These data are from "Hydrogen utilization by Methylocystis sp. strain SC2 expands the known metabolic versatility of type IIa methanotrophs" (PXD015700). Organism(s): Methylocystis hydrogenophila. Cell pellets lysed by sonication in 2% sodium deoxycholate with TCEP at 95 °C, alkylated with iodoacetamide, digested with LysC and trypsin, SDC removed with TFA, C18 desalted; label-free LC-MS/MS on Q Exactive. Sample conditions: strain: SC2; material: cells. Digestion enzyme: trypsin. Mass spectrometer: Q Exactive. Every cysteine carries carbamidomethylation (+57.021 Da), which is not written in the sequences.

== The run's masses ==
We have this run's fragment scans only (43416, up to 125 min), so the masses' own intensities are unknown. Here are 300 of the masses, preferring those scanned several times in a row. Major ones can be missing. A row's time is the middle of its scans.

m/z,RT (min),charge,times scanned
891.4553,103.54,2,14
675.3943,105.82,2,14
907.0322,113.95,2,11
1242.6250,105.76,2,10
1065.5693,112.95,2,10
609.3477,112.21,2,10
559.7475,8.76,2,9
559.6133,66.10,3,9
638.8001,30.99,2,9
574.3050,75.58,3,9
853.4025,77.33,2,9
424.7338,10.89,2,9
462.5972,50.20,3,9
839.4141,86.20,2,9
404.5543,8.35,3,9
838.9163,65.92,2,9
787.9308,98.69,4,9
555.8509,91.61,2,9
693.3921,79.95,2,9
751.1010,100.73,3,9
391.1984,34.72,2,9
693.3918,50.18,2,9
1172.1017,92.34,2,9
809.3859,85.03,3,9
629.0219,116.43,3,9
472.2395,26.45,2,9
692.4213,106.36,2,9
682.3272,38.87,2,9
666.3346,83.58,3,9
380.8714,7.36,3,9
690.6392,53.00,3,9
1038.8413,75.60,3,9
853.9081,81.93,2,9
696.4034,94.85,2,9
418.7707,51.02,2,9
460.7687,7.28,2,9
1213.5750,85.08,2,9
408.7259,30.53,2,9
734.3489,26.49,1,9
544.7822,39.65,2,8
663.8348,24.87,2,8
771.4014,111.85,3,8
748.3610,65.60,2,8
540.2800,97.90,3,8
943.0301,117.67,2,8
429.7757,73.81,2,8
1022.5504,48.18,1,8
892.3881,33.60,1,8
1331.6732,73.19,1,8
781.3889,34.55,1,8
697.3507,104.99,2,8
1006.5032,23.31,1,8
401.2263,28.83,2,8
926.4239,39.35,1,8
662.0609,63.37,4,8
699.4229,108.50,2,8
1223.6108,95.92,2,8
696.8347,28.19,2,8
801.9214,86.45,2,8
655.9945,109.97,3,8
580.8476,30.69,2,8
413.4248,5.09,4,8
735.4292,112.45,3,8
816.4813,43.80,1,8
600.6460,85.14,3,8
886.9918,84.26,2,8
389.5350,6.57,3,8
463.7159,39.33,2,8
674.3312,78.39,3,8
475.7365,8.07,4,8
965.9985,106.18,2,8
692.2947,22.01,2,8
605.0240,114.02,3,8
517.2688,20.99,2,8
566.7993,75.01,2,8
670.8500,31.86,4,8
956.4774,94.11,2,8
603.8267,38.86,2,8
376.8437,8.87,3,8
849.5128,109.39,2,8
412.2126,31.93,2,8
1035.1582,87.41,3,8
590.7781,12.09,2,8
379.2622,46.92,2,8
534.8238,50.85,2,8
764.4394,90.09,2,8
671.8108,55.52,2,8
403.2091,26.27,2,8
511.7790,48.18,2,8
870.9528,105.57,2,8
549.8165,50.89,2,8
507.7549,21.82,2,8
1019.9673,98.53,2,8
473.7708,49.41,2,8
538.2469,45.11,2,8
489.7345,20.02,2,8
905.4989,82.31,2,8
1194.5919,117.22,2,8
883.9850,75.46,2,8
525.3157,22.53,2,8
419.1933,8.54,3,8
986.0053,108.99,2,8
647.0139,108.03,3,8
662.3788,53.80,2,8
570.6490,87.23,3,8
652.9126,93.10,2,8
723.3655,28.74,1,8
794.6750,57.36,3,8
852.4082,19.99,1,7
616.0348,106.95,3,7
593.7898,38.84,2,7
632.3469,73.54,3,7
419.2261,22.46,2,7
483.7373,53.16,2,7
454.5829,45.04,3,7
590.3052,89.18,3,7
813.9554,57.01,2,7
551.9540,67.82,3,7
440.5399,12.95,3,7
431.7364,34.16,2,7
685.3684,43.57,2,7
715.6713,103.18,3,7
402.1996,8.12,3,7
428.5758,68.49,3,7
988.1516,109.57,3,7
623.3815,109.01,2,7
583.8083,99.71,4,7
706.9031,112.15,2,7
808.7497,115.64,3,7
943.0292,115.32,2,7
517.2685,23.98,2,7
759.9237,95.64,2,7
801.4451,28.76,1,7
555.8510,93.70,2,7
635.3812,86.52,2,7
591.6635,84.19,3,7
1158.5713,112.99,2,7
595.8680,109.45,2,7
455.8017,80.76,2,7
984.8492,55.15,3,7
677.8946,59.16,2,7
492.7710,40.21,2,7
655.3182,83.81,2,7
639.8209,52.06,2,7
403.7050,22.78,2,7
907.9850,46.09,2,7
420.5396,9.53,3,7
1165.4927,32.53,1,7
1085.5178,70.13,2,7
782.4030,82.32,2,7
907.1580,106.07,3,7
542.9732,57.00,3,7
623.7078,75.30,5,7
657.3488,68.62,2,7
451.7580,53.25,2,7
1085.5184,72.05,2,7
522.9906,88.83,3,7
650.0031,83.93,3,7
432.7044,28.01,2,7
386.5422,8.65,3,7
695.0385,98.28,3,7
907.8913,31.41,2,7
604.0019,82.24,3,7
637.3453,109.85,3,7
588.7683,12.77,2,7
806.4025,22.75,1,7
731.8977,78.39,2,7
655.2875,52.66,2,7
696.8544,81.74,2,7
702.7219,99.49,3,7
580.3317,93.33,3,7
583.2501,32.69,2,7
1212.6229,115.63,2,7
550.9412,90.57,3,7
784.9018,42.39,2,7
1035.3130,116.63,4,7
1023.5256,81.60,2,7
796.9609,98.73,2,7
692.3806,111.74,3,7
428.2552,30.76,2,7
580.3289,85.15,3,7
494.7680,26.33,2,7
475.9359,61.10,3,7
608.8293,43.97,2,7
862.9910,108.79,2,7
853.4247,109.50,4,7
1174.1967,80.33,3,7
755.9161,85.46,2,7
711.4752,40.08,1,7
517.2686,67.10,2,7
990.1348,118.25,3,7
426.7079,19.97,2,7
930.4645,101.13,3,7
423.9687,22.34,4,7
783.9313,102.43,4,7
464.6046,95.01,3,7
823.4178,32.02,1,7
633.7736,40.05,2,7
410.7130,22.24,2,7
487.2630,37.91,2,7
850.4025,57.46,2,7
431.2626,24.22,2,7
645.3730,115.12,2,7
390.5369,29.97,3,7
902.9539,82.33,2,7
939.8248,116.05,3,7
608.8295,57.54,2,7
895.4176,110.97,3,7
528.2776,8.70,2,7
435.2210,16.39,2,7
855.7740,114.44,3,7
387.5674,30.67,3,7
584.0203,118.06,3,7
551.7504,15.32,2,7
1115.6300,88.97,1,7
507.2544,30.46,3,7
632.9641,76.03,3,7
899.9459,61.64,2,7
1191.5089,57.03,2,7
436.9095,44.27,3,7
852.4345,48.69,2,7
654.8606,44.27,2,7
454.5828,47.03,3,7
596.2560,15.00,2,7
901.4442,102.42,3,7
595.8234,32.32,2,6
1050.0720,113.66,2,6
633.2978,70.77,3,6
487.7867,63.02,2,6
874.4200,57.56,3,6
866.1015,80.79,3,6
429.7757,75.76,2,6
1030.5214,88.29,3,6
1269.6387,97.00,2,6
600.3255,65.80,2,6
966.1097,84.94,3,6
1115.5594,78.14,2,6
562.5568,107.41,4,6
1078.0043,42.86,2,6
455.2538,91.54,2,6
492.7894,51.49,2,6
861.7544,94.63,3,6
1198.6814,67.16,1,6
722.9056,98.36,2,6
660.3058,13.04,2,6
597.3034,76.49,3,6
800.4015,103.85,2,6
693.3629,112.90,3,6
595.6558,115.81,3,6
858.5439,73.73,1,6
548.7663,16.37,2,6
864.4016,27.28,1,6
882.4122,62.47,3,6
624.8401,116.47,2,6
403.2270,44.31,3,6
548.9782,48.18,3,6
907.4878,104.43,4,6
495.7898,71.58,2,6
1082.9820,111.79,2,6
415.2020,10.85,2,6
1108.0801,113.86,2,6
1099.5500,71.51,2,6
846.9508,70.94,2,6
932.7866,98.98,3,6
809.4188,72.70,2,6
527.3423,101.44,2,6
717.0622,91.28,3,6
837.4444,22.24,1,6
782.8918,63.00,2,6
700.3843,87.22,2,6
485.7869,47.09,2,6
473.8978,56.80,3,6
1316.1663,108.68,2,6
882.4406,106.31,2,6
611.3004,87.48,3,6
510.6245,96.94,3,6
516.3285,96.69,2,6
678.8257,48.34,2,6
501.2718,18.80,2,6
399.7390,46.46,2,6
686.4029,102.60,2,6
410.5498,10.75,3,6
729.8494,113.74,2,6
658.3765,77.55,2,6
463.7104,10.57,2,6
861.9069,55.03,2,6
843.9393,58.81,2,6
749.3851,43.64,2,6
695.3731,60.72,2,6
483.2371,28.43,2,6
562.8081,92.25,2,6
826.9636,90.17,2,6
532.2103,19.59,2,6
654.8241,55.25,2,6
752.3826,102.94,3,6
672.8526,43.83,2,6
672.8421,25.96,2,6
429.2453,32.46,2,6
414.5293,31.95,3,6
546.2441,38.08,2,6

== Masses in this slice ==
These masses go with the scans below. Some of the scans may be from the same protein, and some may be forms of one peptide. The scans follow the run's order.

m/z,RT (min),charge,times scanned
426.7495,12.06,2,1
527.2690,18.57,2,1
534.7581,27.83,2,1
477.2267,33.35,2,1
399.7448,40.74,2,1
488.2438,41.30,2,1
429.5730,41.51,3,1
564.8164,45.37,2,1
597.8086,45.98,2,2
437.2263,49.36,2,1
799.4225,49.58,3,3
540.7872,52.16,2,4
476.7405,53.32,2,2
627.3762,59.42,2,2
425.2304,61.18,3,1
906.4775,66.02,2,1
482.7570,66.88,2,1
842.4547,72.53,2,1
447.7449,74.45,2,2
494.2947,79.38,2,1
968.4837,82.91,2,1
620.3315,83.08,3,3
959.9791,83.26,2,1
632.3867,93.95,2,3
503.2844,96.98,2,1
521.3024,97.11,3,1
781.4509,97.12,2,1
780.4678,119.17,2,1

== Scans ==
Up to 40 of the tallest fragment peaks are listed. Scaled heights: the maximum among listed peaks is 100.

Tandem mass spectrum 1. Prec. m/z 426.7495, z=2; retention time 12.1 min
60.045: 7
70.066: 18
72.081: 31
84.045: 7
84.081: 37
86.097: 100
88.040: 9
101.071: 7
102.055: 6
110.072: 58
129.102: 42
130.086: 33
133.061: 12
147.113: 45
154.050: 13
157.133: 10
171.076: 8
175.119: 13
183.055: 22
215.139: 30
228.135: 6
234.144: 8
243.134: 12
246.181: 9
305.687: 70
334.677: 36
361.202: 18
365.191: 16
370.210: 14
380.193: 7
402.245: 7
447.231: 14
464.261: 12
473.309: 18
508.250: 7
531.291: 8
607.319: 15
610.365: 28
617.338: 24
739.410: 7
Putative peptide: IEHGAVVK
Est. probability: 0.99
Protein: Uncharacterized protein (EHO51_13475, A0A3G8M985, Methylocystis rosea)
Identified fragments: 147.113 [y1]; 246.181 [y2]; 473.309 [y5]; 610.365 [y6]; 305.687 [y6^2]; 739.410 [y7]; 370.210 [y7^2]; 243.134 [b2]; 380.193 [b3]; 508.250 [b5]; 607.319 [b6]; 129.102 [y1-H2O]; 130.086 [y1-NH3]; 361.202 [y7-H2O^2]; 215.139 [a2]; 228.135 [internal-GAV]; 365.191 [internal-HGAV]; 72.081 [imm. V]; 84.045 [imm. E-H2O]; 84.081 [imm. K-NH3]; 86.097 [imm. L/I]; 102.055 [imm. E]; 110.072 [imm. H]

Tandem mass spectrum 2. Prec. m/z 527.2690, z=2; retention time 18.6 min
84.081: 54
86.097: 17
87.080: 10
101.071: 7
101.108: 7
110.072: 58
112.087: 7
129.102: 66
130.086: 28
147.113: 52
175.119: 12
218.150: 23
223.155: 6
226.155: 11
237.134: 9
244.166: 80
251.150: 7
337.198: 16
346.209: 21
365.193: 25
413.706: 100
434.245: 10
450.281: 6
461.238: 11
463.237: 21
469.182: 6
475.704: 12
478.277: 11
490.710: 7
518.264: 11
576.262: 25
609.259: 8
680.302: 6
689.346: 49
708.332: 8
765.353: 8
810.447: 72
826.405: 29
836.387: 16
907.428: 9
Putative peptide: GAVHIDDGAAK
Est. probability: 0.99
Protein: Glutamate 5-kinase (proB, A0ABX6EM33, Methylocystis rosea)
Identified fragments: 147.113 [y1]; 218.150 [y2]; 346.209 [y4]; 461.238 [y5]; 576.262 [y6]; 689.346 [y7]; 826.405 [y8]; 413.706 [y8^2]; 463.237 [y9^2]; 365.193 [b4]; 478.277 [b5]; 708.332 [b7]; 765.353 [b8]; 836.387 [b9]; 907.428 [b10]; 129.102 [y1-H2O]; 130.086 [y1-NH3]; 101.071 [a2]; 337.198 [a4]; 450.281 [a5]; 518.264 [precursor-H2O^2]; 223.155 [internal-HI-CO]; 237.134 [internal-VH]; 251.150 [internal-HI]; 84.081 [imm. K-NH3]; 86.097 [imm. L/I]; 101.108 [imm. K]; 110.072 [imm. H]

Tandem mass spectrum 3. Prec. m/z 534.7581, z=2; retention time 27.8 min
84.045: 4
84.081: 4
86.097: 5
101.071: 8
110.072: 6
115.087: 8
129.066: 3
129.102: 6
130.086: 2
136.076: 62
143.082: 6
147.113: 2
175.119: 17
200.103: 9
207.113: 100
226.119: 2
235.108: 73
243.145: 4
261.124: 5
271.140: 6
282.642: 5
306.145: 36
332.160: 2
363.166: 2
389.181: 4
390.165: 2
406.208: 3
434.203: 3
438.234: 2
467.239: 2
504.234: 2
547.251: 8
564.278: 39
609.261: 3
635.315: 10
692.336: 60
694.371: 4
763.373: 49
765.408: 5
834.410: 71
Putative peptide: AYAAGAPYER
Est. probability: 0.99
Protein: Thiol:disulfide oxidoreductase (EHO51_08245, A0A3G8M432, Methylocystis rosea)
Identified fragments: 175.119 [y1]; 564.278 [y4]; 635.315 [y5]; 692.336 [y6]; 763.373 [y7]; 834.410 [y8]; 235.108 [b2]; 306.145 [b3]; 434.203 [b5]; 547.251 [y4-NH3]; 207.113 [a2]; 406.208 [a5]; 101.071 [internal-AG-CO]; 115.087 [internal-AA-CO]; 129.066 [internal-AG]; 143.082 [internal-AA]; 200.103 [internal-AAG]; 226.119 [internal-GAP]; 261.124 [internal-PY]; 271.140 [internal-AAGA]; 332.160 [internal-APY]; 363.166 [internal-YAAG]; 389.181 [internal-GAPY]; 390.165 [internal-PYE]; 84.045 [imm. E-H2O]; 136.076 [imm. Y]

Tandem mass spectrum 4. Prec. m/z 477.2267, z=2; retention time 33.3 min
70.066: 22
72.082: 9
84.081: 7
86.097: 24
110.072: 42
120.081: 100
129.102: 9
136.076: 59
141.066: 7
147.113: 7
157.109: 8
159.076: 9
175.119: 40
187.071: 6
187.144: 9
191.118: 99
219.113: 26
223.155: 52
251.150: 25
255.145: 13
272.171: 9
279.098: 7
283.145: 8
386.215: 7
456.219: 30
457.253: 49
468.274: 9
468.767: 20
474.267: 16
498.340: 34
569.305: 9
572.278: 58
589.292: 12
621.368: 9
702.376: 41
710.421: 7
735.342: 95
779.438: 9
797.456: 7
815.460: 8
Putative peptide: AFYDANPR
Est. probability: 0.99
Protein: Uncharacterized protein (LMG27198_20060, A0A9W6GTZ9, Methylocystis echinoides)
Identified fragments: 175.119 [y1]; 272.171 [y2]; 386.215 [y3]; 457.253 [y4]; 572.278 [y5]; 735.342 [y6]; 219.113 [b2]; 157.109 [y1-H2O]; 255.145 [y2-NH3]; 191.118 [a2]; 159.076 [internal-DA-CO]; 187.071 [internal-DA]; 279.098 [internal-YD]; 70.066 [imm. P]; 120.081 [imm. F]; 136.076 [imm. Y]
Probably mixed in: RSPDLPLR (2+, m/z 477.28): 456.219 [b4]; 498.340 [y4]; 569.305 [b5]; 710.421 [y6]; 779.438 [b7]; 797.456 [y7]

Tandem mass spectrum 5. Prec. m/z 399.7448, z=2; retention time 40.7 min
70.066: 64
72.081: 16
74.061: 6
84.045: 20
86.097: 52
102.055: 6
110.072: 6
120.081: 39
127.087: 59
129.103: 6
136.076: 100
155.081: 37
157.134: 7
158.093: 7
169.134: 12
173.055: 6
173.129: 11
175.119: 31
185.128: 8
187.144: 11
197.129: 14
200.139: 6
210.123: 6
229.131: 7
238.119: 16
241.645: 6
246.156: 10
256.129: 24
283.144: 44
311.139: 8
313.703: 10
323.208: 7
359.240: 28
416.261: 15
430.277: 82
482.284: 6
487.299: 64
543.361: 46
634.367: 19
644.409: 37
Putative peptide: GPTLAIAR
Est. probability: 0.99
Protein: SIS domain-containing protein (F7D13_07170, A0ABX6EHA9, Methylocystis rosea)
Identified fragments: 175.119 [y1]; 246.156 [y2]; 359.240 [y3]; 430.277 [y4]; 543.361 [y5]; 644.409 [y6]; 155.081 [b2]; 256.129 [b3]; 158.093 [y1-NH3]; 229.131 [y2-NH3]; 313.703 [y6-H2O^2]; 238.119 [b3-H2O]; 127.087 [a2]; 157.134 [internal-LA-CO]; 185.128 [internal-LA]; 70.066 [imm. P]; 74.061 [imm. T]; 86.097 [imm. L/I]

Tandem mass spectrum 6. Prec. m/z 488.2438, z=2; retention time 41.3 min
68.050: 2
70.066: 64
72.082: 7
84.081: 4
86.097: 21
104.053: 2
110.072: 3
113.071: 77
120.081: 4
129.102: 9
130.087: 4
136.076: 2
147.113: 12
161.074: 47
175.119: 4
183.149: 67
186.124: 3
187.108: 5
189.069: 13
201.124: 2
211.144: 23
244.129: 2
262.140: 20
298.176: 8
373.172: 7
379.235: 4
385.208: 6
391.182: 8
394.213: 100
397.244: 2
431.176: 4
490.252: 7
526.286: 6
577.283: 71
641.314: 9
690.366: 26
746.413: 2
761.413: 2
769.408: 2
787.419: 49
Putative peptide: GMPISVEDK
Est. probability: 0.99
Protein: NarK/NasA family nitrate transporter (F7D13_10510, A0ABX6EJ11, Methylocystis rosea)
Identified fragments: 147.113 [y1]; 262.140 [y2]; 391.182 [y3]; 490.252 [y4]; 577.283 [y5]; 690.366 [y6]; 787.419 [y7]; 394.213 [y7^2]; 189.069 [b2]; 129.102 [y1-H2O]; 130.087 [y1-NH3]; 244.129 [y2-H2O]; 373.172 [y3-H2O]; 769.408 [y7-H2O]; 385.208 [y7-H2O^2]; 161.074 [a2]; 183.149 [internal-PI-CO]; 187.108 [internal-SV]; 201.124 [internal-IS]; 211.144 [internal-PI]; 298.176 [internal-PIS]; 397.244 [internal-PISV]; 431.176 [internal-SVED]; 526.286 [internal-PISVE]; 641.314 [internal-PISVED]; 70.066 [imm. P]; 72.082 [imm. V]; 84.081 [imm. K-NH3]; 86.097 [imm. L/I]; 104.053 [imm. M]

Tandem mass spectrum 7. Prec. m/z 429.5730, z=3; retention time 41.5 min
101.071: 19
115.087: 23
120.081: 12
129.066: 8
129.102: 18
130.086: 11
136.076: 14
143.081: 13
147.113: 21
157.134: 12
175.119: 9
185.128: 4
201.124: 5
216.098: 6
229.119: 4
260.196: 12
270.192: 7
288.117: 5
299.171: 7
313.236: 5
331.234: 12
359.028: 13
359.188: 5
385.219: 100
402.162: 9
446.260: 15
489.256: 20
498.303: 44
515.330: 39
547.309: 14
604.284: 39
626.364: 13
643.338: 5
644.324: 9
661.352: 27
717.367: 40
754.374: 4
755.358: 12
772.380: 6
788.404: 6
Putative peptide: RIDLQNTDALK
Est. probability: 0.99
Protein: Flavoprotein (EHO51_11415, A0A3G8M7X4, Methylocystis rosea)
Identified fragments: 147.113 [y1]; 260.196 [y2]; 331.234 [y3]; 446.260 [y4]; 547.309 [y5]; 661.352 [y6]; 270.192 [b2]; 385.219 [b3]; 498.303 [b4]; 626.364 [b5]; 129.102 [y1-H2O]; 130.086 [y1-NH3]; 643.338 [y6-H2O]; 644.324 [y6-NH3]; 772.380 [y7-NH3]; 157.134 [internal-AL-CO]; 185.128 [internal-AL]; 201.124 [internal-ID-CO]; 216.098 [internal-NT]; 229.119 [internal-ID]; 288.117 [internal-TDA]; 402.162 [internal-NTDA]; 101.071 [imm. Q]

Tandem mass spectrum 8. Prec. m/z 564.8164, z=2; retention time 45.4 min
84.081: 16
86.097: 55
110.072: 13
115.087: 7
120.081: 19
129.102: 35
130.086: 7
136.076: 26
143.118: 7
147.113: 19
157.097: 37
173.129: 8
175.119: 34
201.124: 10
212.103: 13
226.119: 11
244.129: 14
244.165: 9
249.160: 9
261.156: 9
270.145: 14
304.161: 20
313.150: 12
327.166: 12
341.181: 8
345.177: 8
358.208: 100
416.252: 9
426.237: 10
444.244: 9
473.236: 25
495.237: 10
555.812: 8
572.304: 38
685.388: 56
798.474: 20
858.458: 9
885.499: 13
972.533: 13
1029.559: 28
Putative peptide: VGSSLIVDPNK
Est. probability: 0.99
Protein: a variant or close relative of Glutamate 5-kinase (proB, A0ABX6EM33, Methylocystis rosea)
Identified fragments: 147.113 [y1]; 261.156 [y2]; 358.208 [y3]; 473.236 [y4]; 572.304 [y5]; 685.388 [y6]; 798.474 [y7]; 885.499 [y8]; 972.533 [y9]; 1029.559 [y10]; 157.097 [b2]; 244.129 [b3]; 444.244 [b5]; 130.086 [y1-NH3]; 341.181 [y3-NH3]; 226.119 [b3-H2O]; 313.150 [b4-H2O]; 426.237 [b5-H2O]; 129.102 [a2]; 416.252 [a5]; 555.812 [precursor-H2O^2]; 173.129 [internal-SL-CO]; 201.124 [internal-SL]; 212.103 [internal-PN]; 345.177 [internal-GSSL]; 84.081 [imm. K-NH3]; 86.097 [imm. L/I]

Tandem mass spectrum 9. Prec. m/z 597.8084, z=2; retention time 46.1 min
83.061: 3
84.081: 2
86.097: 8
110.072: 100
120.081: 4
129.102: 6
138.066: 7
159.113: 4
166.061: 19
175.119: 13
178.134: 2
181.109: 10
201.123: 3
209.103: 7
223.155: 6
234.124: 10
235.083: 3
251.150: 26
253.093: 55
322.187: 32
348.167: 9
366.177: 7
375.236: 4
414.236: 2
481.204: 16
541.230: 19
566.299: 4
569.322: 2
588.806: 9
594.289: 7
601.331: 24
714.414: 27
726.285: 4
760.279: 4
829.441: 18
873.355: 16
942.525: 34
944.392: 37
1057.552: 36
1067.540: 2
Putative peptide: HDLDLPETVR
Est. probability: 0.99
Protein: Flavoprotein (EHO51_11415, A0A3G8M7X4, Methylocystis rosea)
Identified fragments: 175.119 [y1]; 375.236 [y3]; 601.331 [y5]; 714.414 [y6]; 829.441 [y7]; 942.525 [y8]; 1057.552 [y9]; 253.093 [b2]; 366.177 [b3]; 481.204 [b4]; 594.289 [b5]; 235.083 [b2-H2O]; 348.167 [b3-H2O]; 588.806 [precursor-H2O^2]; 201.123 [internal-TV]; 86.097 [imm. L/I]; 110.072 [imm. H]

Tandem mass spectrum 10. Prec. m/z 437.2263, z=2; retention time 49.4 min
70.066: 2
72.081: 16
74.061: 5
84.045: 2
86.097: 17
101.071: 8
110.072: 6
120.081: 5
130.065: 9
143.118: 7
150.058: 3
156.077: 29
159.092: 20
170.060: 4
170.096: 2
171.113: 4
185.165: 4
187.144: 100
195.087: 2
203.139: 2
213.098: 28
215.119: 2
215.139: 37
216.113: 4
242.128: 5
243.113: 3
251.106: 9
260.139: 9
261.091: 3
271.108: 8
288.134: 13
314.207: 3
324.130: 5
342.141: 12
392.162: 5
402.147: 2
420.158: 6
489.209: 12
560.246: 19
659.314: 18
Putative peptide: unknown

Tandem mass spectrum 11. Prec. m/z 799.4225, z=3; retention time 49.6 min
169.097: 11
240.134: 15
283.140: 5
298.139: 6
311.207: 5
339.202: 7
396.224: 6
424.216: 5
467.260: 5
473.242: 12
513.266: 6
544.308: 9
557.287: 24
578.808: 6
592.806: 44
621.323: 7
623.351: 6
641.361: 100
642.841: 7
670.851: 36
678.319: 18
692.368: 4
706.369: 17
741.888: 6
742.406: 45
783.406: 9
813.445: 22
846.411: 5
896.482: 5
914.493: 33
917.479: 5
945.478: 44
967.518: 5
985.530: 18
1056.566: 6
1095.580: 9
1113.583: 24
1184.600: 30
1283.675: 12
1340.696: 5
Putative peptide: unknown

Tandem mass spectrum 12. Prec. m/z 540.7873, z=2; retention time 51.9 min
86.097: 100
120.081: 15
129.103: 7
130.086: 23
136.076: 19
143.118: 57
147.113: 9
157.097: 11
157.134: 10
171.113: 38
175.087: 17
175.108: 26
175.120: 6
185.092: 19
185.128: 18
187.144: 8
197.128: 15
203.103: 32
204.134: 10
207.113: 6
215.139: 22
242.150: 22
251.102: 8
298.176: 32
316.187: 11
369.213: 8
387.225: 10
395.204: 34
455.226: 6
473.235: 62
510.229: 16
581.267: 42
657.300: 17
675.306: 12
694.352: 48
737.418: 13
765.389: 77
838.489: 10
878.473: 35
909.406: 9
Putative peptide: TTIALADYGR
Est. probability: 0.99
Protein: NarK/NasA family nitrate transporter (F7D13_10510, A0ABX6EJ11, Methylocystis rosea)
Identified fragments: 175.120 [y1]; 395.204 [y3]; 510.229 [y4]; 581.267 [y5]; 694.352 [y6]; 765.389 [y7]; 878.473 [y8]; 203.103 [b2]; 316.187 [b3]; 387.225 [b4]; 185.092 [b2-H2O]; 298.176 [b3-H2O]; 369.213 [b4-H2O]; 175.108 [a2]; 157.134 [internal-IA-CO]; 185.128 [internal-IA]; 187.144 [internal-TI-CO]; 197.128 [internal-TI-H2O]; 215.139 [internal-TI]; 86.097 [imm. L/I]; 136.076 [imm. Y]

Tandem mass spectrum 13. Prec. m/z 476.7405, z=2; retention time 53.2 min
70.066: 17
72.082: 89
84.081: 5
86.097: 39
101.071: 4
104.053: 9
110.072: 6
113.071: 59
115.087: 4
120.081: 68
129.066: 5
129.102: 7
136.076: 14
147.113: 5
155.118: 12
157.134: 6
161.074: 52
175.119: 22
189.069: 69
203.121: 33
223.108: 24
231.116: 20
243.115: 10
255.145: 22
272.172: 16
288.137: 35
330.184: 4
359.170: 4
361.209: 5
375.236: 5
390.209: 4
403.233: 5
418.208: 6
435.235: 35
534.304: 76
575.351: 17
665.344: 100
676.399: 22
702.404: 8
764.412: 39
Putative peptide: GMVMVYPR
Est. probability: 0.99
Protein: Flavoprotein (EHO51_11415, A0A3G8M7X4, Methylocystis rosea)
Identified fragments: 175.119 [y1]; 272.172 [y2]; 435.235 [y3]; 534.304 [y4]; 665.344 [y5]; 764.412 [y6]; 189.069 [b2]; 288.137 [b3]; 255.145 [y2-NH3]; 418.208 [y3-NH3]; 161.074 [a2]; 203.121 [internal-MV-CO]; 231.116 [internal-MV]; 330.184 [internal-VMV]; 70.066 [imm. P]; 72.082 [imm. V]; 104.053 [imm. M]; 136.076 [imm. Y]

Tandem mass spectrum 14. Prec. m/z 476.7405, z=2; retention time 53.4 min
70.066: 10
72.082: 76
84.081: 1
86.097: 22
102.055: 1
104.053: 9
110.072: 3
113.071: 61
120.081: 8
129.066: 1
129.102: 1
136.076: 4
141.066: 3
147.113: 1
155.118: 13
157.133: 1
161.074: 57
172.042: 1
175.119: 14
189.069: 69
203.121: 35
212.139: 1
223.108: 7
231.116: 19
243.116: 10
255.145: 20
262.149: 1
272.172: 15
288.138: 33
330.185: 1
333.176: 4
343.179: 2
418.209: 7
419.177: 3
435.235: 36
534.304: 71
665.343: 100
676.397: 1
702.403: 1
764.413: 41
The same precursor as scan 13 and at about the same time. Shared peaks include scan 13's b2, b3, y1, y2, y3, y4, y5 and y6.
Putative peptide: GMVMVYPR
Est. probability: 0.99
Protein: Flavoprotein (EHO51_11415, A0A3G8M7X4, Methylocystis rosea)
Identified fragments: 175.119 [y1]; 272.172 [y2]; 435.235 [y3]; 534.304 [y4]; 665.343 [y5]; 333.176 [y5^2]; 764.413 [y6]; 189.069 [b2]; 288.138 [b3]; 419.177 [b4]; 255.145 [y2-NH3]; 418.209 [y3-NH3]; 161.074 [a2]; 203.121 [internal-MV-CO]; 231.116 [internal-MV]; 330.185 [internal-VMV]; 70.066 [imm. P]; 72.082 [imm. V]; 104.053 [imm. M]; 136.076 [imm. Y]

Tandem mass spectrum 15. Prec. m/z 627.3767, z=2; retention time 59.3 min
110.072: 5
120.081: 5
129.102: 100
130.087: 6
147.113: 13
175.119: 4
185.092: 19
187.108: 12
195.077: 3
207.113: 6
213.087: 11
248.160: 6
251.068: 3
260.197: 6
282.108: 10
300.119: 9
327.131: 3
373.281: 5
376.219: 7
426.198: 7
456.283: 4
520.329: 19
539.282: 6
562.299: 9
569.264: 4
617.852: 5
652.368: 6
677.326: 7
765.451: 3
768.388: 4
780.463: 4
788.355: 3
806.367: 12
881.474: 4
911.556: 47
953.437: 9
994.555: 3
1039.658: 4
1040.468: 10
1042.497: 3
Putative peptide: [-17.0265]-QWRKWLLIK
Est. probability: 0.65
Protein: ABC transporter substrate-binding protein (LMG27198_46220, A0A9W6LUB4, Methylocystis echinoides), if the peptide is right
Identified fragments: 147.113 [y1]; 260.197 [y2]; 373.281 [y3]; 768.388 [b5]; 881.474 [b6]; 994.555 [b7]; 129.102 [y1-H2O]; 130.087 [y1-NH3]

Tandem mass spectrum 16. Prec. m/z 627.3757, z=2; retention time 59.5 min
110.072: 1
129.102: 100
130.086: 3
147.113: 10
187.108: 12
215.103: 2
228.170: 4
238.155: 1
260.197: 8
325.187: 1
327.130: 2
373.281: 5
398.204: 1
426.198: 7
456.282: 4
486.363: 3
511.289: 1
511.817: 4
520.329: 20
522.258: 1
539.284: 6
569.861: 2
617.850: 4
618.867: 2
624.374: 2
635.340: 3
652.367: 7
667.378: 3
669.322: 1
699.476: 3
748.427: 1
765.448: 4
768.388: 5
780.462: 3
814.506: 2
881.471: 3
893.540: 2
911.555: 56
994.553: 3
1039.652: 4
Putative peptide: [-17.0265]-QWRKWLLIK
Est. probability: 0.50
Protein: ABC transporter substrate-binding protein (LMG27198_46220, A0A9W6LUB4, Methylocystis echinoides), if the peptide is right
Identified fragments: 147.113 [y1]; 260.197 [y2]; 373.281 [y3]; 486.363 [y4]; 768.388 [b5]; 881.471 [b6]; 994.553 [b7]; 129.102 [y1-H2O]; 130.086 [y1-NH3]; 618.867 [precursor-NH3^2]

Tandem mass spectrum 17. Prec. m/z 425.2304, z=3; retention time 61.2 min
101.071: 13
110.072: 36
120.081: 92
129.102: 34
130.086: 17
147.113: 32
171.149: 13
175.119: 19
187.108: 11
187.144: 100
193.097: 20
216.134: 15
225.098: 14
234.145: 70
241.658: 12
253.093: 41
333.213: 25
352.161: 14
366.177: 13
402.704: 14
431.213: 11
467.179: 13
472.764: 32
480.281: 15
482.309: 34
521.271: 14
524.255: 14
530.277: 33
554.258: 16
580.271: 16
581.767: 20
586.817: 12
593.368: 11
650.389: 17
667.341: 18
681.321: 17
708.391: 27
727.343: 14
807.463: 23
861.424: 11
Putative peptide: no peptide assigned

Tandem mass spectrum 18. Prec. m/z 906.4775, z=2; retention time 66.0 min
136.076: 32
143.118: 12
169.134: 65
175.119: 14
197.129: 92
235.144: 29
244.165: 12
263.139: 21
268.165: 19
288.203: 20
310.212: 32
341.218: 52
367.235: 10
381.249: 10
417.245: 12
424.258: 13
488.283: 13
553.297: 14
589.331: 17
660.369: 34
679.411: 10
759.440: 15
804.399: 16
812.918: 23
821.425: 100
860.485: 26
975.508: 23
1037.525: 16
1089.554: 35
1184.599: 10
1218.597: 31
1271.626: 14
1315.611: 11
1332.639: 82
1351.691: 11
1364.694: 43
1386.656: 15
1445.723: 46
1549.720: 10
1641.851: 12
Putative peptide: AVPVINENDTVATAEIR
Est. probability: 0.99
Protein: Glutamate 5-kinase (proB, A0ABX6EM33, Methylocystis rosea)
Identified fragments: 175.119 [y1]; 288.203 [y2]; 417.245 [y3]; 488.283 [y4]; 589.331 [y5]; 660.369 [y6]; 759.440 [y7]; 860.485 [y8]; 975.508 [y9]; 1089.554 [y10]; 1218.597 [y11]; 1332.639 [y12]; 1445.723 [y13]; 1641.851 [y15]; 821.425 [y15^2]; 268.165 [b3]; 367.235 [b4]; 1315.611 [y12-NH3]; 812.918 [y15-NH3^2]; 143.118 [a2]; 169.134 [internal-VP-CO]; 197.129 [internal-VP]; 310.212 [internal-PVI]; 424.258 [internal-PVIN]; 553.297 [internal-PVINE]

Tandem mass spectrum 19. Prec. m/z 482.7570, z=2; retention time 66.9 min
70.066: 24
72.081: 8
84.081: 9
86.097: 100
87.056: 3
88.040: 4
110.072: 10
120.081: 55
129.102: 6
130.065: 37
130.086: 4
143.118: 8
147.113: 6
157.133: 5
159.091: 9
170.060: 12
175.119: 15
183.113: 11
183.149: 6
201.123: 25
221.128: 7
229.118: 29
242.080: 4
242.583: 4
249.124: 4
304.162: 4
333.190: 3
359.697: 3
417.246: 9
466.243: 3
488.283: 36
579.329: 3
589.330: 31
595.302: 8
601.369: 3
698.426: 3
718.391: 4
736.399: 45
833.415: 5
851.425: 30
Putative peptide: LDFTALER
Est. probability: 0.99
Protein: Thiol:disulfide oxidoreductase (EHO51_08245, A0A3G8M432, Methylocystis rosea)
Identified fragments: 175.119 [y1]; 304.162 [y2]; 417.246 [y3]; 488.283 [y4]; 589.330 [y5]; 736.399 [y6]; 851.425 [y7]; 229.118 [b2]; 718.391 [y6-H2O]; 359.697 [y6-H2O^2]; 833.415 [y7-H2O]; 201.123 [a2]; 221.128 [internal-FT-CO]; 249.124 [internal-FT]; 86.097 [imm. L/I]; 88.040 [imm. D]; 120.081 [imm. F]

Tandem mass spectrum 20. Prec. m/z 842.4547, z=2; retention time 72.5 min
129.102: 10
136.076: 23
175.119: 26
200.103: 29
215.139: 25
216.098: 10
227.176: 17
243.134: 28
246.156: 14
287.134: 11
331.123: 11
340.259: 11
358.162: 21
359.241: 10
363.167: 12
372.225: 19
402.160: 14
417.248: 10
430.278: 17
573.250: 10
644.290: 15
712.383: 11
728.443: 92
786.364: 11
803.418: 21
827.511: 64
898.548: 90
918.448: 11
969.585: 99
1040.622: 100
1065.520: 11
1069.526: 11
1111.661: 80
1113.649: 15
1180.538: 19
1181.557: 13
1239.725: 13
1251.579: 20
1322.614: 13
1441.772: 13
Putative peptide: LEDSQAAAAVGQIALAR
Est. probability: 0.99
Protein: Glutamate 5-kinase (proB, A0ABX6EM33, Methylocystis rosea)
Identified fragments: 175.119 [y1]; 246.156 [y2]; 359.241 [y3]; 430.278 [y4]; 728.443 [y7]; 827.511 [y8]; 898.548 [y9]; 969.585 [y10]; 1040.622 [y11]; 1111.661 [y12]; 1239.725 [y13]; 1441.772 [y15]; 243.134 [b2]; 358.162 [b3]; 573.250 [b5]; 644.290 [b6]; 786.364 [b8]; 712.383 [y15-H2O^2]; 215.139 [a2]; 200.103 [internal-QA]; 216.098 [internal-SQ]; 287.134 [internal-SQA]; 331.123 [internal-DSQ]; 402.160 [internal-DSQA]

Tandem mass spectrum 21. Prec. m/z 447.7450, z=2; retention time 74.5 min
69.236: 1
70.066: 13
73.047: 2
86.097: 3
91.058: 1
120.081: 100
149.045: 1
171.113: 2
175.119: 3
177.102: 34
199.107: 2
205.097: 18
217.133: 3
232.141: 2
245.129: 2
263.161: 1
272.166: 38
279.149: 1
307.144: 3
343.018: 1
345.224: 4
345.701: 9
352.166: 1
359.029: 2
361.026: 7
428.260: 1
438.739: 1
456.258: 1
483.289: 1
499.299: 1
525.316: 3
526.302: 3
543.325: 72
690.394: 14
Putative peptide: GFFPTLGR
Est. probability: 0.98
Protein: Uncharacterized protein (EHO51_13475, A0A3G8M985, Methylocystis rosea)
Identified fragments: 175.119 [y1]; 232.141 [y2]; 345.224 [y3]; 543.325 [y5]; 272.166 [y5^2]; 690.394 [y6]; 345.701 [y6^2]; 205.097 [b2]; 352.166 [b3]; 428.260 [y4-H2O]; 525.316 [y5-H2O]; 526.302 [y5-NH3]; 263.161 [y5-H2O^2]; 177.102 [a2]; 438.739 [precursor-H2O^2]; 171.113 [internal-LG]; 199.107 [internal-PT]; 217.133 [internal-FP-CO]; 245.129 [internal-FP]; 70.066 [imm. P]; 86.097 [imm. L/I]; 120.081 [imm. F]

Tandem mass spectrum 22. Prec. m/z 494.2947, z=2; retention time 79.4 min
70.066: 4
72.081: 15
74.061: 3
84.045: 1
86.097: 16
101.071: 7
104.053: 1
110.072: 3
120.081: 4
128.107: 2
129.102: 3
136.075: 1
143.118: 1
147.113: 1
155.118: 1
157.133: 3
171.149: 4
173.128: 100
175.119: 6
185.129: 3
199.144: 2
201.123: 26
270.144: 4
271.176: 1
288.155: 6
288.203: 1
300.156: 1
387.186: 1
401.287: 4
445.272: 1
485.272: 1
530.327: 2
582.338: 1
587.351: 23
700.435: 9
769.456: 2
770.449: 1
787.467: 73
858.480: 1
Putative peptide: TVSLGELLR
Est. probability: 0.99
Protein: Peptide methionine sulfoxide reductase MsrA (msrA, A0ABX6EJ08, Methylocystis rosea)
Identified fragments: 175.119 [y1]; 288.203 [y2]; 401.287 [y3]; 530.327 [y4]; 587.351 [y5]; 700.435 [y6]; 787.467 [y7]; 201.123 [b2]; 288.155 [b3]; 271.176 [y2-NH3]; 769.456 [y7-H2O]; 270.144 [b3-H2O]; 74.061 [a1]; 173.128 [a2]; 300.156 [internal-LGE]; 387.186 [internal-SLGE]; 72.081 [imm. V]; 84.045 [imm. E-H2O]; 86.097 [imm. L/I]

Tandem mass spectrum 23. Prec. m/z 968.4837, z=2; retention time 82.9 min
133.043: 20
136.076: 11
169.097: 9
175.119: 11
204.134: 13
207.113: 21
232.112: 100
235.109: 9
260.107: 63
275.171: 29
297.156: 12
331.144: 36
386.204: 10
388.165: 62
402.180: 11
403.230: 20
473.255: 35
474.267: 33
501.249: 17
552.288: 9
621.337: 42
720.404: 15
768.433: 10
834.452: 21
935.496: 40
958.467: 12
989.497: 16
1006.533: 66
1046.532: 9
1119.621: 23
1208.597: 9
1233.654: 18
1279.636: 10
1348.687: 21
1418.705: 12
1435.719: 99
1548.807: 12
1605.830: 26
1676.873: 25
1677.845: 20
Putative peptide: CVAGISDNLATNVFAQAGK
Est. probability: 0.99
Protein: Flavoprotein (EHO51_11415, A0A3G8M7X4, Methylocystis rosea)
Identified fragments: 204.134 [y2]; 275.171 [y3]; 403.230 [y4]; 474.267 [y5]; 621.337 [y6]; 720.404 [y7]; 834.452 [y8]; 935.496 [y9]; 1006.533 [y10]; 1119.621 [y11]; 1233.654 [y12]; 1348.687 [y13]; 1435.719 [y14]; 1548.807 [y15]; 1605.830 [y16]; 1676.873 [y17]; 260.107 [b2]; 331.144 [b3]; 388.165 [b4]; 501.249 [b5]; 386.204 [y4-NH3]; 989.497 [y10-NH3]; 1418.705 [y14-NH3]; 133.043 [a1]; 232.112 [a2]; 473.255 [a5]

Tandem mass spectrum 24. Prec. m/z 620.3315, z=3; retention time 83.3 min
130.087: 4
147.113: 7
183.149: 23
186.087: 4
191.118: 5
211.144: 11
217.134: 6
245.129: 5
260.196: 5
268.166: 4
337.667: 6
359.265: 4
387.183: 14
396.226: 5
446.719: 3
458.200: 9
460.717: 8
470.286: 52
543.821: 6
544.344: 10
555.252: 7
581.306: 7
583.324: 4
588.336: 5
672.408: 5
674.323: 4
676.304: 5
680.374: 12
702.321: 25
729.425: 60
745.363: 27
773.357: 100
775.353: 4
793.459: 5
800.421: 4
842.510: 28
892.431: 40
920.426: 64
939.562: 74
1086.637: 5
Putative peptide: no reliable match

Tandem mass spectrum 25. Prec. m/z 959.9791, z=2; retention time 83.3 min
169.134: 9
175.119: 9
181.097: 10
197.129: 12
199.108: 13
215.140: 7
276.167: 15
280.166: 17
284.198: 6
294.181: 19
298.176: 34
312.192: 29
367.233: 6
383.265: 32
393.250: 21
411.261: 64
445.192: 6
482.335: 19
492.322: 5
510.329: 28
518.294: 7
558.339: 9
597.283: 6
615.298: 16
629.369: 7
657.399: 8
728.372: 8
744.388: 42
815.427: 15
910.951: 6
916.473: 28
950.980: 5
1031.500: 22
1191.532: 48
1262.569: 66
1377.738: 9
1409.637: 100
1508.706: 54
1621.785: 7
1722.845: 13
Putative peptide: VPTIVFACDTAPELETR
Est. probability: 0.99
Protein: Flavoprotein (EHO51_11415, A0A3G8M7X4, Methylocystis rosea)
Identified fragments: 175.119 [y1]; 276.167 [y2]; 518.294 [y4]; 744.388 [y6]; 815.427 [y7]; 916.473 [y8]; 1031.500 [y9]; 1191.532 [y10]; 1262.569 [y11]; 1409.637 [y12]; 1508.706 [y13]; 1621.785 [y14]; 1722.845 [y15]; 197.129 [b2]; 298.176 [b3]; 411.261 [b4]; 510.329 [b5]; 657.399 [b6]; 280.166 [b3-H2O]; 393.250 [b4-H2O]; 492.322 [b5-H2O]; 169.134 [a2]; 383.265 [a4]; 482.335 [a5]; 950.980 [precursor-H2O^2]; 181.097 [internal-PT-H2O]; 199.108 [internal-PT]; 215.140 [internal-TI]; 294.181 [internal-PTI-H2O]; 312.192 [internal-PTI]; 629.369 [internal-PTIVFA]

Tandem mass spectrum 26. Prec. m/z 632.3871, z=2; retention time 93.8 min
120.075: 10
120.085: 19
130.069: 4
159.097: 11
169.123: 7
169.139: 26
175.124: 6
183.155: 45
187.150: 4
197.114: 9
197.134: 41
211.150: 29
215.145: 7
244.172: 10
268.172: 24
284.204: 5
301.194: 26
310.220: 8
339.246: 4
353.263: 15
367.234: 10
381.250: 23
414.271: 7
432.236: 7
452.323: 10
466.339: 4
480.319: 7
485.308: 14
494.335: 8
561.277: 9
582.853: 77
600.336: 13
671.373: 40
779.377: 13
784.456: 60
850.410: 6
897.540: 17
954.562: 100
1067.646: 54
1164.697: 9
Putative peptide: VPLGLLADAIGPK
Est. probability: 0.99
Protein: NarK/NasA family nitrate transporter (F7D13_10510, A0ABX6EJ11, Methylocystis rosea)
Identified fragments: 414.271 [y4]; 485.308 [y5]; 600.336 [y6]; 671.373 [y7]; 784.456 [y8]; 897.540 [y9]; 954.562 [y10]; 1067.646 [y11]; 1164.697 [y12]; 582.853 [y12^2]; 367.234 [b4]; 480.319 [b5]; 452.323 [a5]; 381.250 [internal-PLGL]; 494.335 [internal-PLGLL]

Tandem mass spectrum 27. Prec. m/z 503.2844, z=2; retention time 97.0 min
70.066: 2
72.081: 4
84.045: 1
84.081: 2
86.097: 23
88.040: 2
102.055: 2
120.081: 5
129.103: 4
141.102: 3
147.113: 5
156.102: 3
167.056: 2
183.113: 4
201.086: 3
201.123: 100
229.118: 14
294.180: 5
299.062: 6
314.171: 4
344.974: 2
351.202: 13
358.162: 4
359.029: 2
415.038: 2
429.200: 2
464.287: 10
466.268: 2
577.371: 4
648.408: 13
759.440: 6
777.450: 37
Putative peptide: DIEALLGFK
Est. probability: 0.99
Protein: Glutamate 5-kinase (proB, A0ABX6EM33, Methylocystis rosea)
Identified fragments: 147.113 [y1]; 294.180 [y2]; 351.202 [y3]; 464.287 [y4]; 577.371 [y5]; 648.408 [y6]; 777.450 [y7]; 229.118 [b2]; 358.162 [b3]; 429.200 [b4]; 129.103 [y1-H2O]; 759.440 [y7-H2O]; 88.040 [a1]; 201.123 [a2]; 201.086 [internal-EA]; 314.171 [internal-IEA]; 84.045 [imm. E-H2O]; 84.081 [imm. K-NH3]; 86.097 [imm. L/I]; 102.055 [imm. E]; 120.081 [imm. F]

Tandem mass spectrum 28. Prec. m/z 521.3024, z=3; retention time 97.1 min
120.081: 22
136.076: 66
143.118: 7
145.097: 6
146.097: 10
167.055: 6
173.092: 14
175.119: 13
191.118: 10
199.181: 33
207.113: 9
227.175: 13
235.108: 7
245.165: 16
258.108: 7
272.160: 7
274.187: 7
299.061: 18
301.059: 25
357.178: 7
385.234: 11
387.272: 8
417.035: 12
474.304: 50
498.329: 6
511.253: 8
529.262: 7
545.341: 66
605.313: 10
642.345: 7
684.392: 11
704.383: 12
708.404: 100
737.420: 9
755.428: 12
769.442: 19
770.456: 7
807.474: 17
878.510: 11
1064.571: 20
Putative peptide: IITAVGEAVYASIVR
Est. probability: 0.99
Protein: Uncharacterized protein (EHO51_13475, A0A3G8M985, Methylocystis rosea)
Identified fragments: 175.119 [y1]; 274.187 [y2]; 387.272 [y3]; 474.304 [y4]; 545.341 [y5]; 708.404 [y6]; 807.474 [y7]; 878.510 [y8]; 1064.571 [y10]; 227.175 [b2]; 498.329 [b5]; 684.392 [b7]; 755.428 [b8]; 737.420 [b8-H2O]; 199.181 [a2]; 145.097 [internal-TA-CO]; 173.092 [internal-TA]; 207.113 [internal-YA-CO]; 235.108 [internal-YA]; 258.108 [internal-GEA]; 272.160 [internal-TAV]; 357.178 [internal-AVGE]; 136.076 [imm. Y]

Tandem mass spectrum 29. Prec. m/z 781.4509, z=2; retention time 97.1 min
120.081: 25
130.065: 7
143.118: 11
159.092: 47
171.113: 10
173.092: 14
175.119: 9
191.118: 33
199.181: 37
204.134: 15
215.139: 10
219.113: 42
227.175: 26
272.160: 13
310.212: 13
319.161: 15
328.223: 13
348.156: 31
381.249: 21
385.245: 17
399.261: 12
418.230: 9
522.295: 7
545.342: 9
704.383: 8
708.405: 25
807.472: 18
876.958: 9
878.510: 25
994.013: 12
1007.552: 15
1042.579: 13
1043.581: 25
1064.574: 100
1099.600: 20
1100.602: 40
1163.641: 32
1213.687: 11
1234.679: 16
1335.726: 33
Same neutral mass as scan 28, in a different charge state and at about the same time. Recurring here: scan 28's b2, y1, y5, y6, y7, y8 and y10.
Putative peptide: IITAVGEAVYASIVR
Est. probability: 0.99
Protein: Uncharacterized protein (EHO51_13475, A0A3G8M985, Methylocystis rosea)
Identified fragments: 175.119 [y1]; 545.342 [y5]; 708.405 [y6]; 807.472 [y7]; 878.510 [y8]; 1007.552 [y9]; 1064.574 [y10]; 1163.641 [y11]; 1234.679 [y12]; 1335.726 [y13]; 227.175 [b2]; 328.223 [b3]; 399.261 [b4]; 310.212 [b3-H2O]; 381.249 [b4-H2O]; 199.181 [a2]; 143.118 [internal-AV-CO]; 171.113 [internal-AV]; 173.092 [internal-TA]; 215.139 [internal-IT]; 272.160 [internal-TAV]; 385.245 [internal-ITAV]
Probably mixed in: AFEIGAPAVVEEVTK (2+, m/z 780.42): 219.113 [b2]; 348.156 [b3]; 704.383 [y6]; 1042.579 [y10]; 1099.600 [y11]

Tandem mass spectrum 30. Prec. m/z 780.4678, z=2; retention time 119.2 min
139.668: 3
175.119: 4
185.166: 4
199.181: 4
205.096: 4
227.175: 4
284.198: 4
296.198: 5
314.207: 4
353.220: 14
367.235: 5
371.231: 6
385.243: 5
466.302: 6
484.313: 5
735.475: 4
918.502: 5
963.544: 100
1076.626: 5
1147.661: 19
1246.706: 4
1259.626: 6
Putative peptide: LSLVAIPVLGGAFFR
Est. probability: 0.90
Protein: NarK/NasA family nitrate transporter (F7D13_10510, A0ABX6EJ11, Methylocystis rosea)
Identified fragments: 175.119 [y1]; 963.544 [y9]; 1076.626 [y10]; 1147.661 [y11]; 314.207 [b3]; 484.313 [b5]; 296.198 [b3-H2O]; 466.302 [b5-H2O]; 284.198 [internal-LVA]; 367.235 [internal-PVLG]; 371.231 [internal-SLVA]

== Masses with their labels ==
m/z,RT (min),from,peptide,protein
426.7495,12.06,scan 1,IEHGAVVK,Uncharacterized protein (A0A3G8M985)
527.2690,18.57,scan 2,GAVHIDDGAAK,proB
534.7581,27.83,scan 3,AYAAGAPYER,Thiol:disulfide oxidoreductase (A0A3G8M432)
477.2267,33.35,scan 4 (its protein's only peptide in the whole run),AFYDANPR,Uncharacterized protein (A0A9W6GTZ9) (rests on one peptide)
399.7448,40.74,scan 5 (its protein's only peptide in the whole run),GPTLAIAR,SIS domain-containing protein (A0ABX6EHA9) (rests on one peptide)
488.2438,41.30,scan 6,GMPISVEDK,NarK/NasA family nitrate transporter (A0ABX6EJ11)
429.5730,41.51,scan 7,RIDLQNTDALK,Flavoprotein (A0A3G8M7X4)
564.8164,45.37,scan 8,VGSSLIVDPNK,a variant or close relative of proB
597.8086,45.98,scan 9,HDLDLPETVR,Flavoprotein (A0A3G8M7X4)
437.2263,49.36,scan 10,not assigned,-
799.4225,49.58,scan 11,not assigned,-
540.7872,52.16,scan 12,TTIALADYGR,NarK/NasA family nitrate transporter (A0ABX6EJ11)
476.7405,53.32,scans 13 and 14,GMVMVYPR,Flavoprotein (A0A3G8M7X4)
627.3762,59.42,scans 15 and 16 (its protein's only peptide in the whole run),[-17.0265]-QWRKWLLIK (uncertain),"ABC transporter substrate-binding protein (A0A9W6LUB4), if the peptide is right (rests on one peptide)"
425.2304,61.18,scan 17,not assigned,-
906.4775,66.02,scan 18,AVPVINENDTVATAEIR,proB
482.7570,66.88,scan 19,LDFTALER,Thiol:disulfide oxidoreductase (A0A3G8M432)
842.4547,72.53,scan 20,LEDSQAAAAVGQIALAR,proB
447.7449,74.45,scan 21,GFFPTLGR,Uncharacterized protein (A0A3G8M985)
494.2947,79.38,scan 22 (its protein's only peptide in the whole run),TVSLGELLR,msrA (rests on one peptide)
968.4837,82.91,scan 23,CVAGISDNLATNVFAQAGK,Flavoprotein (A0A3G8M7X4)
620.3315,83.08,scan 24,not assigned,-
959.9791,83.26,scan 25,VPTIVFACDTAPELETR,Flavoprotein (A0A3G8M7X4)
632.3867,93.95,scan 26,VPLGLLADAIGPK,NarK/NasA family nitrate transporter (A0ABX6EJ11)
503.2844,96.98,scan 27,DIEALLGFK,proB
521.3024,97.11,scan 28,IITAVGEAVYASIVR,Uncharacterized protein (A0A3G8M985)
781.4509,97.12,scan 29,IITAVGEAVYASIVR,Uncharacterized protein (A0A3G8M985)
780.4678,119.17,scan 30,LSLVAIPVLGGAFFR,NarK/NasA family nitrate transporter (A0ABX6EJ11)

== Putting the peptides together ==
- Scans 1, 21, 28 and 29: 3 peptides of Uncharacterized protein (EHO51_13475, A0A3G8M985, Methylocystis rosea). These scans cover residues 53-60, 166-180 and 282-289 of its 291 residues.
- Scans 2, 8, 18, 20 and 27: 5 peptides of Glutamate 5-kinase (proB, A0ABX6EM33, Methylocystis rosea) or of its close relatives.
- Scans 3 and 19: 2 peptides of Thiol:disulfide oxidoreductase (EHO51_08245, A0A3G8M432, Methylocystis rosea). These scans cover residues 201-210 and 213-220 of its 234 residues.
- Scans 6, 12, 26 and 30: 4 peptides of NarK/NasA family nitrate transporter (F7D13_10510, A0ABX6EJ11, Methylocystis rosea). These scans cover residues 42-78 and 196-205 of its 420 residues.
- Scans 7, 9, 13, 14, 23 and 25: 5 peptides of Flavoprotein (EHO51_11415, A0A3G8M7X4, Methylocystis rosea). These scans cover residues 52-61, 97-115, 118-134 and 138-156 of its 185 residues.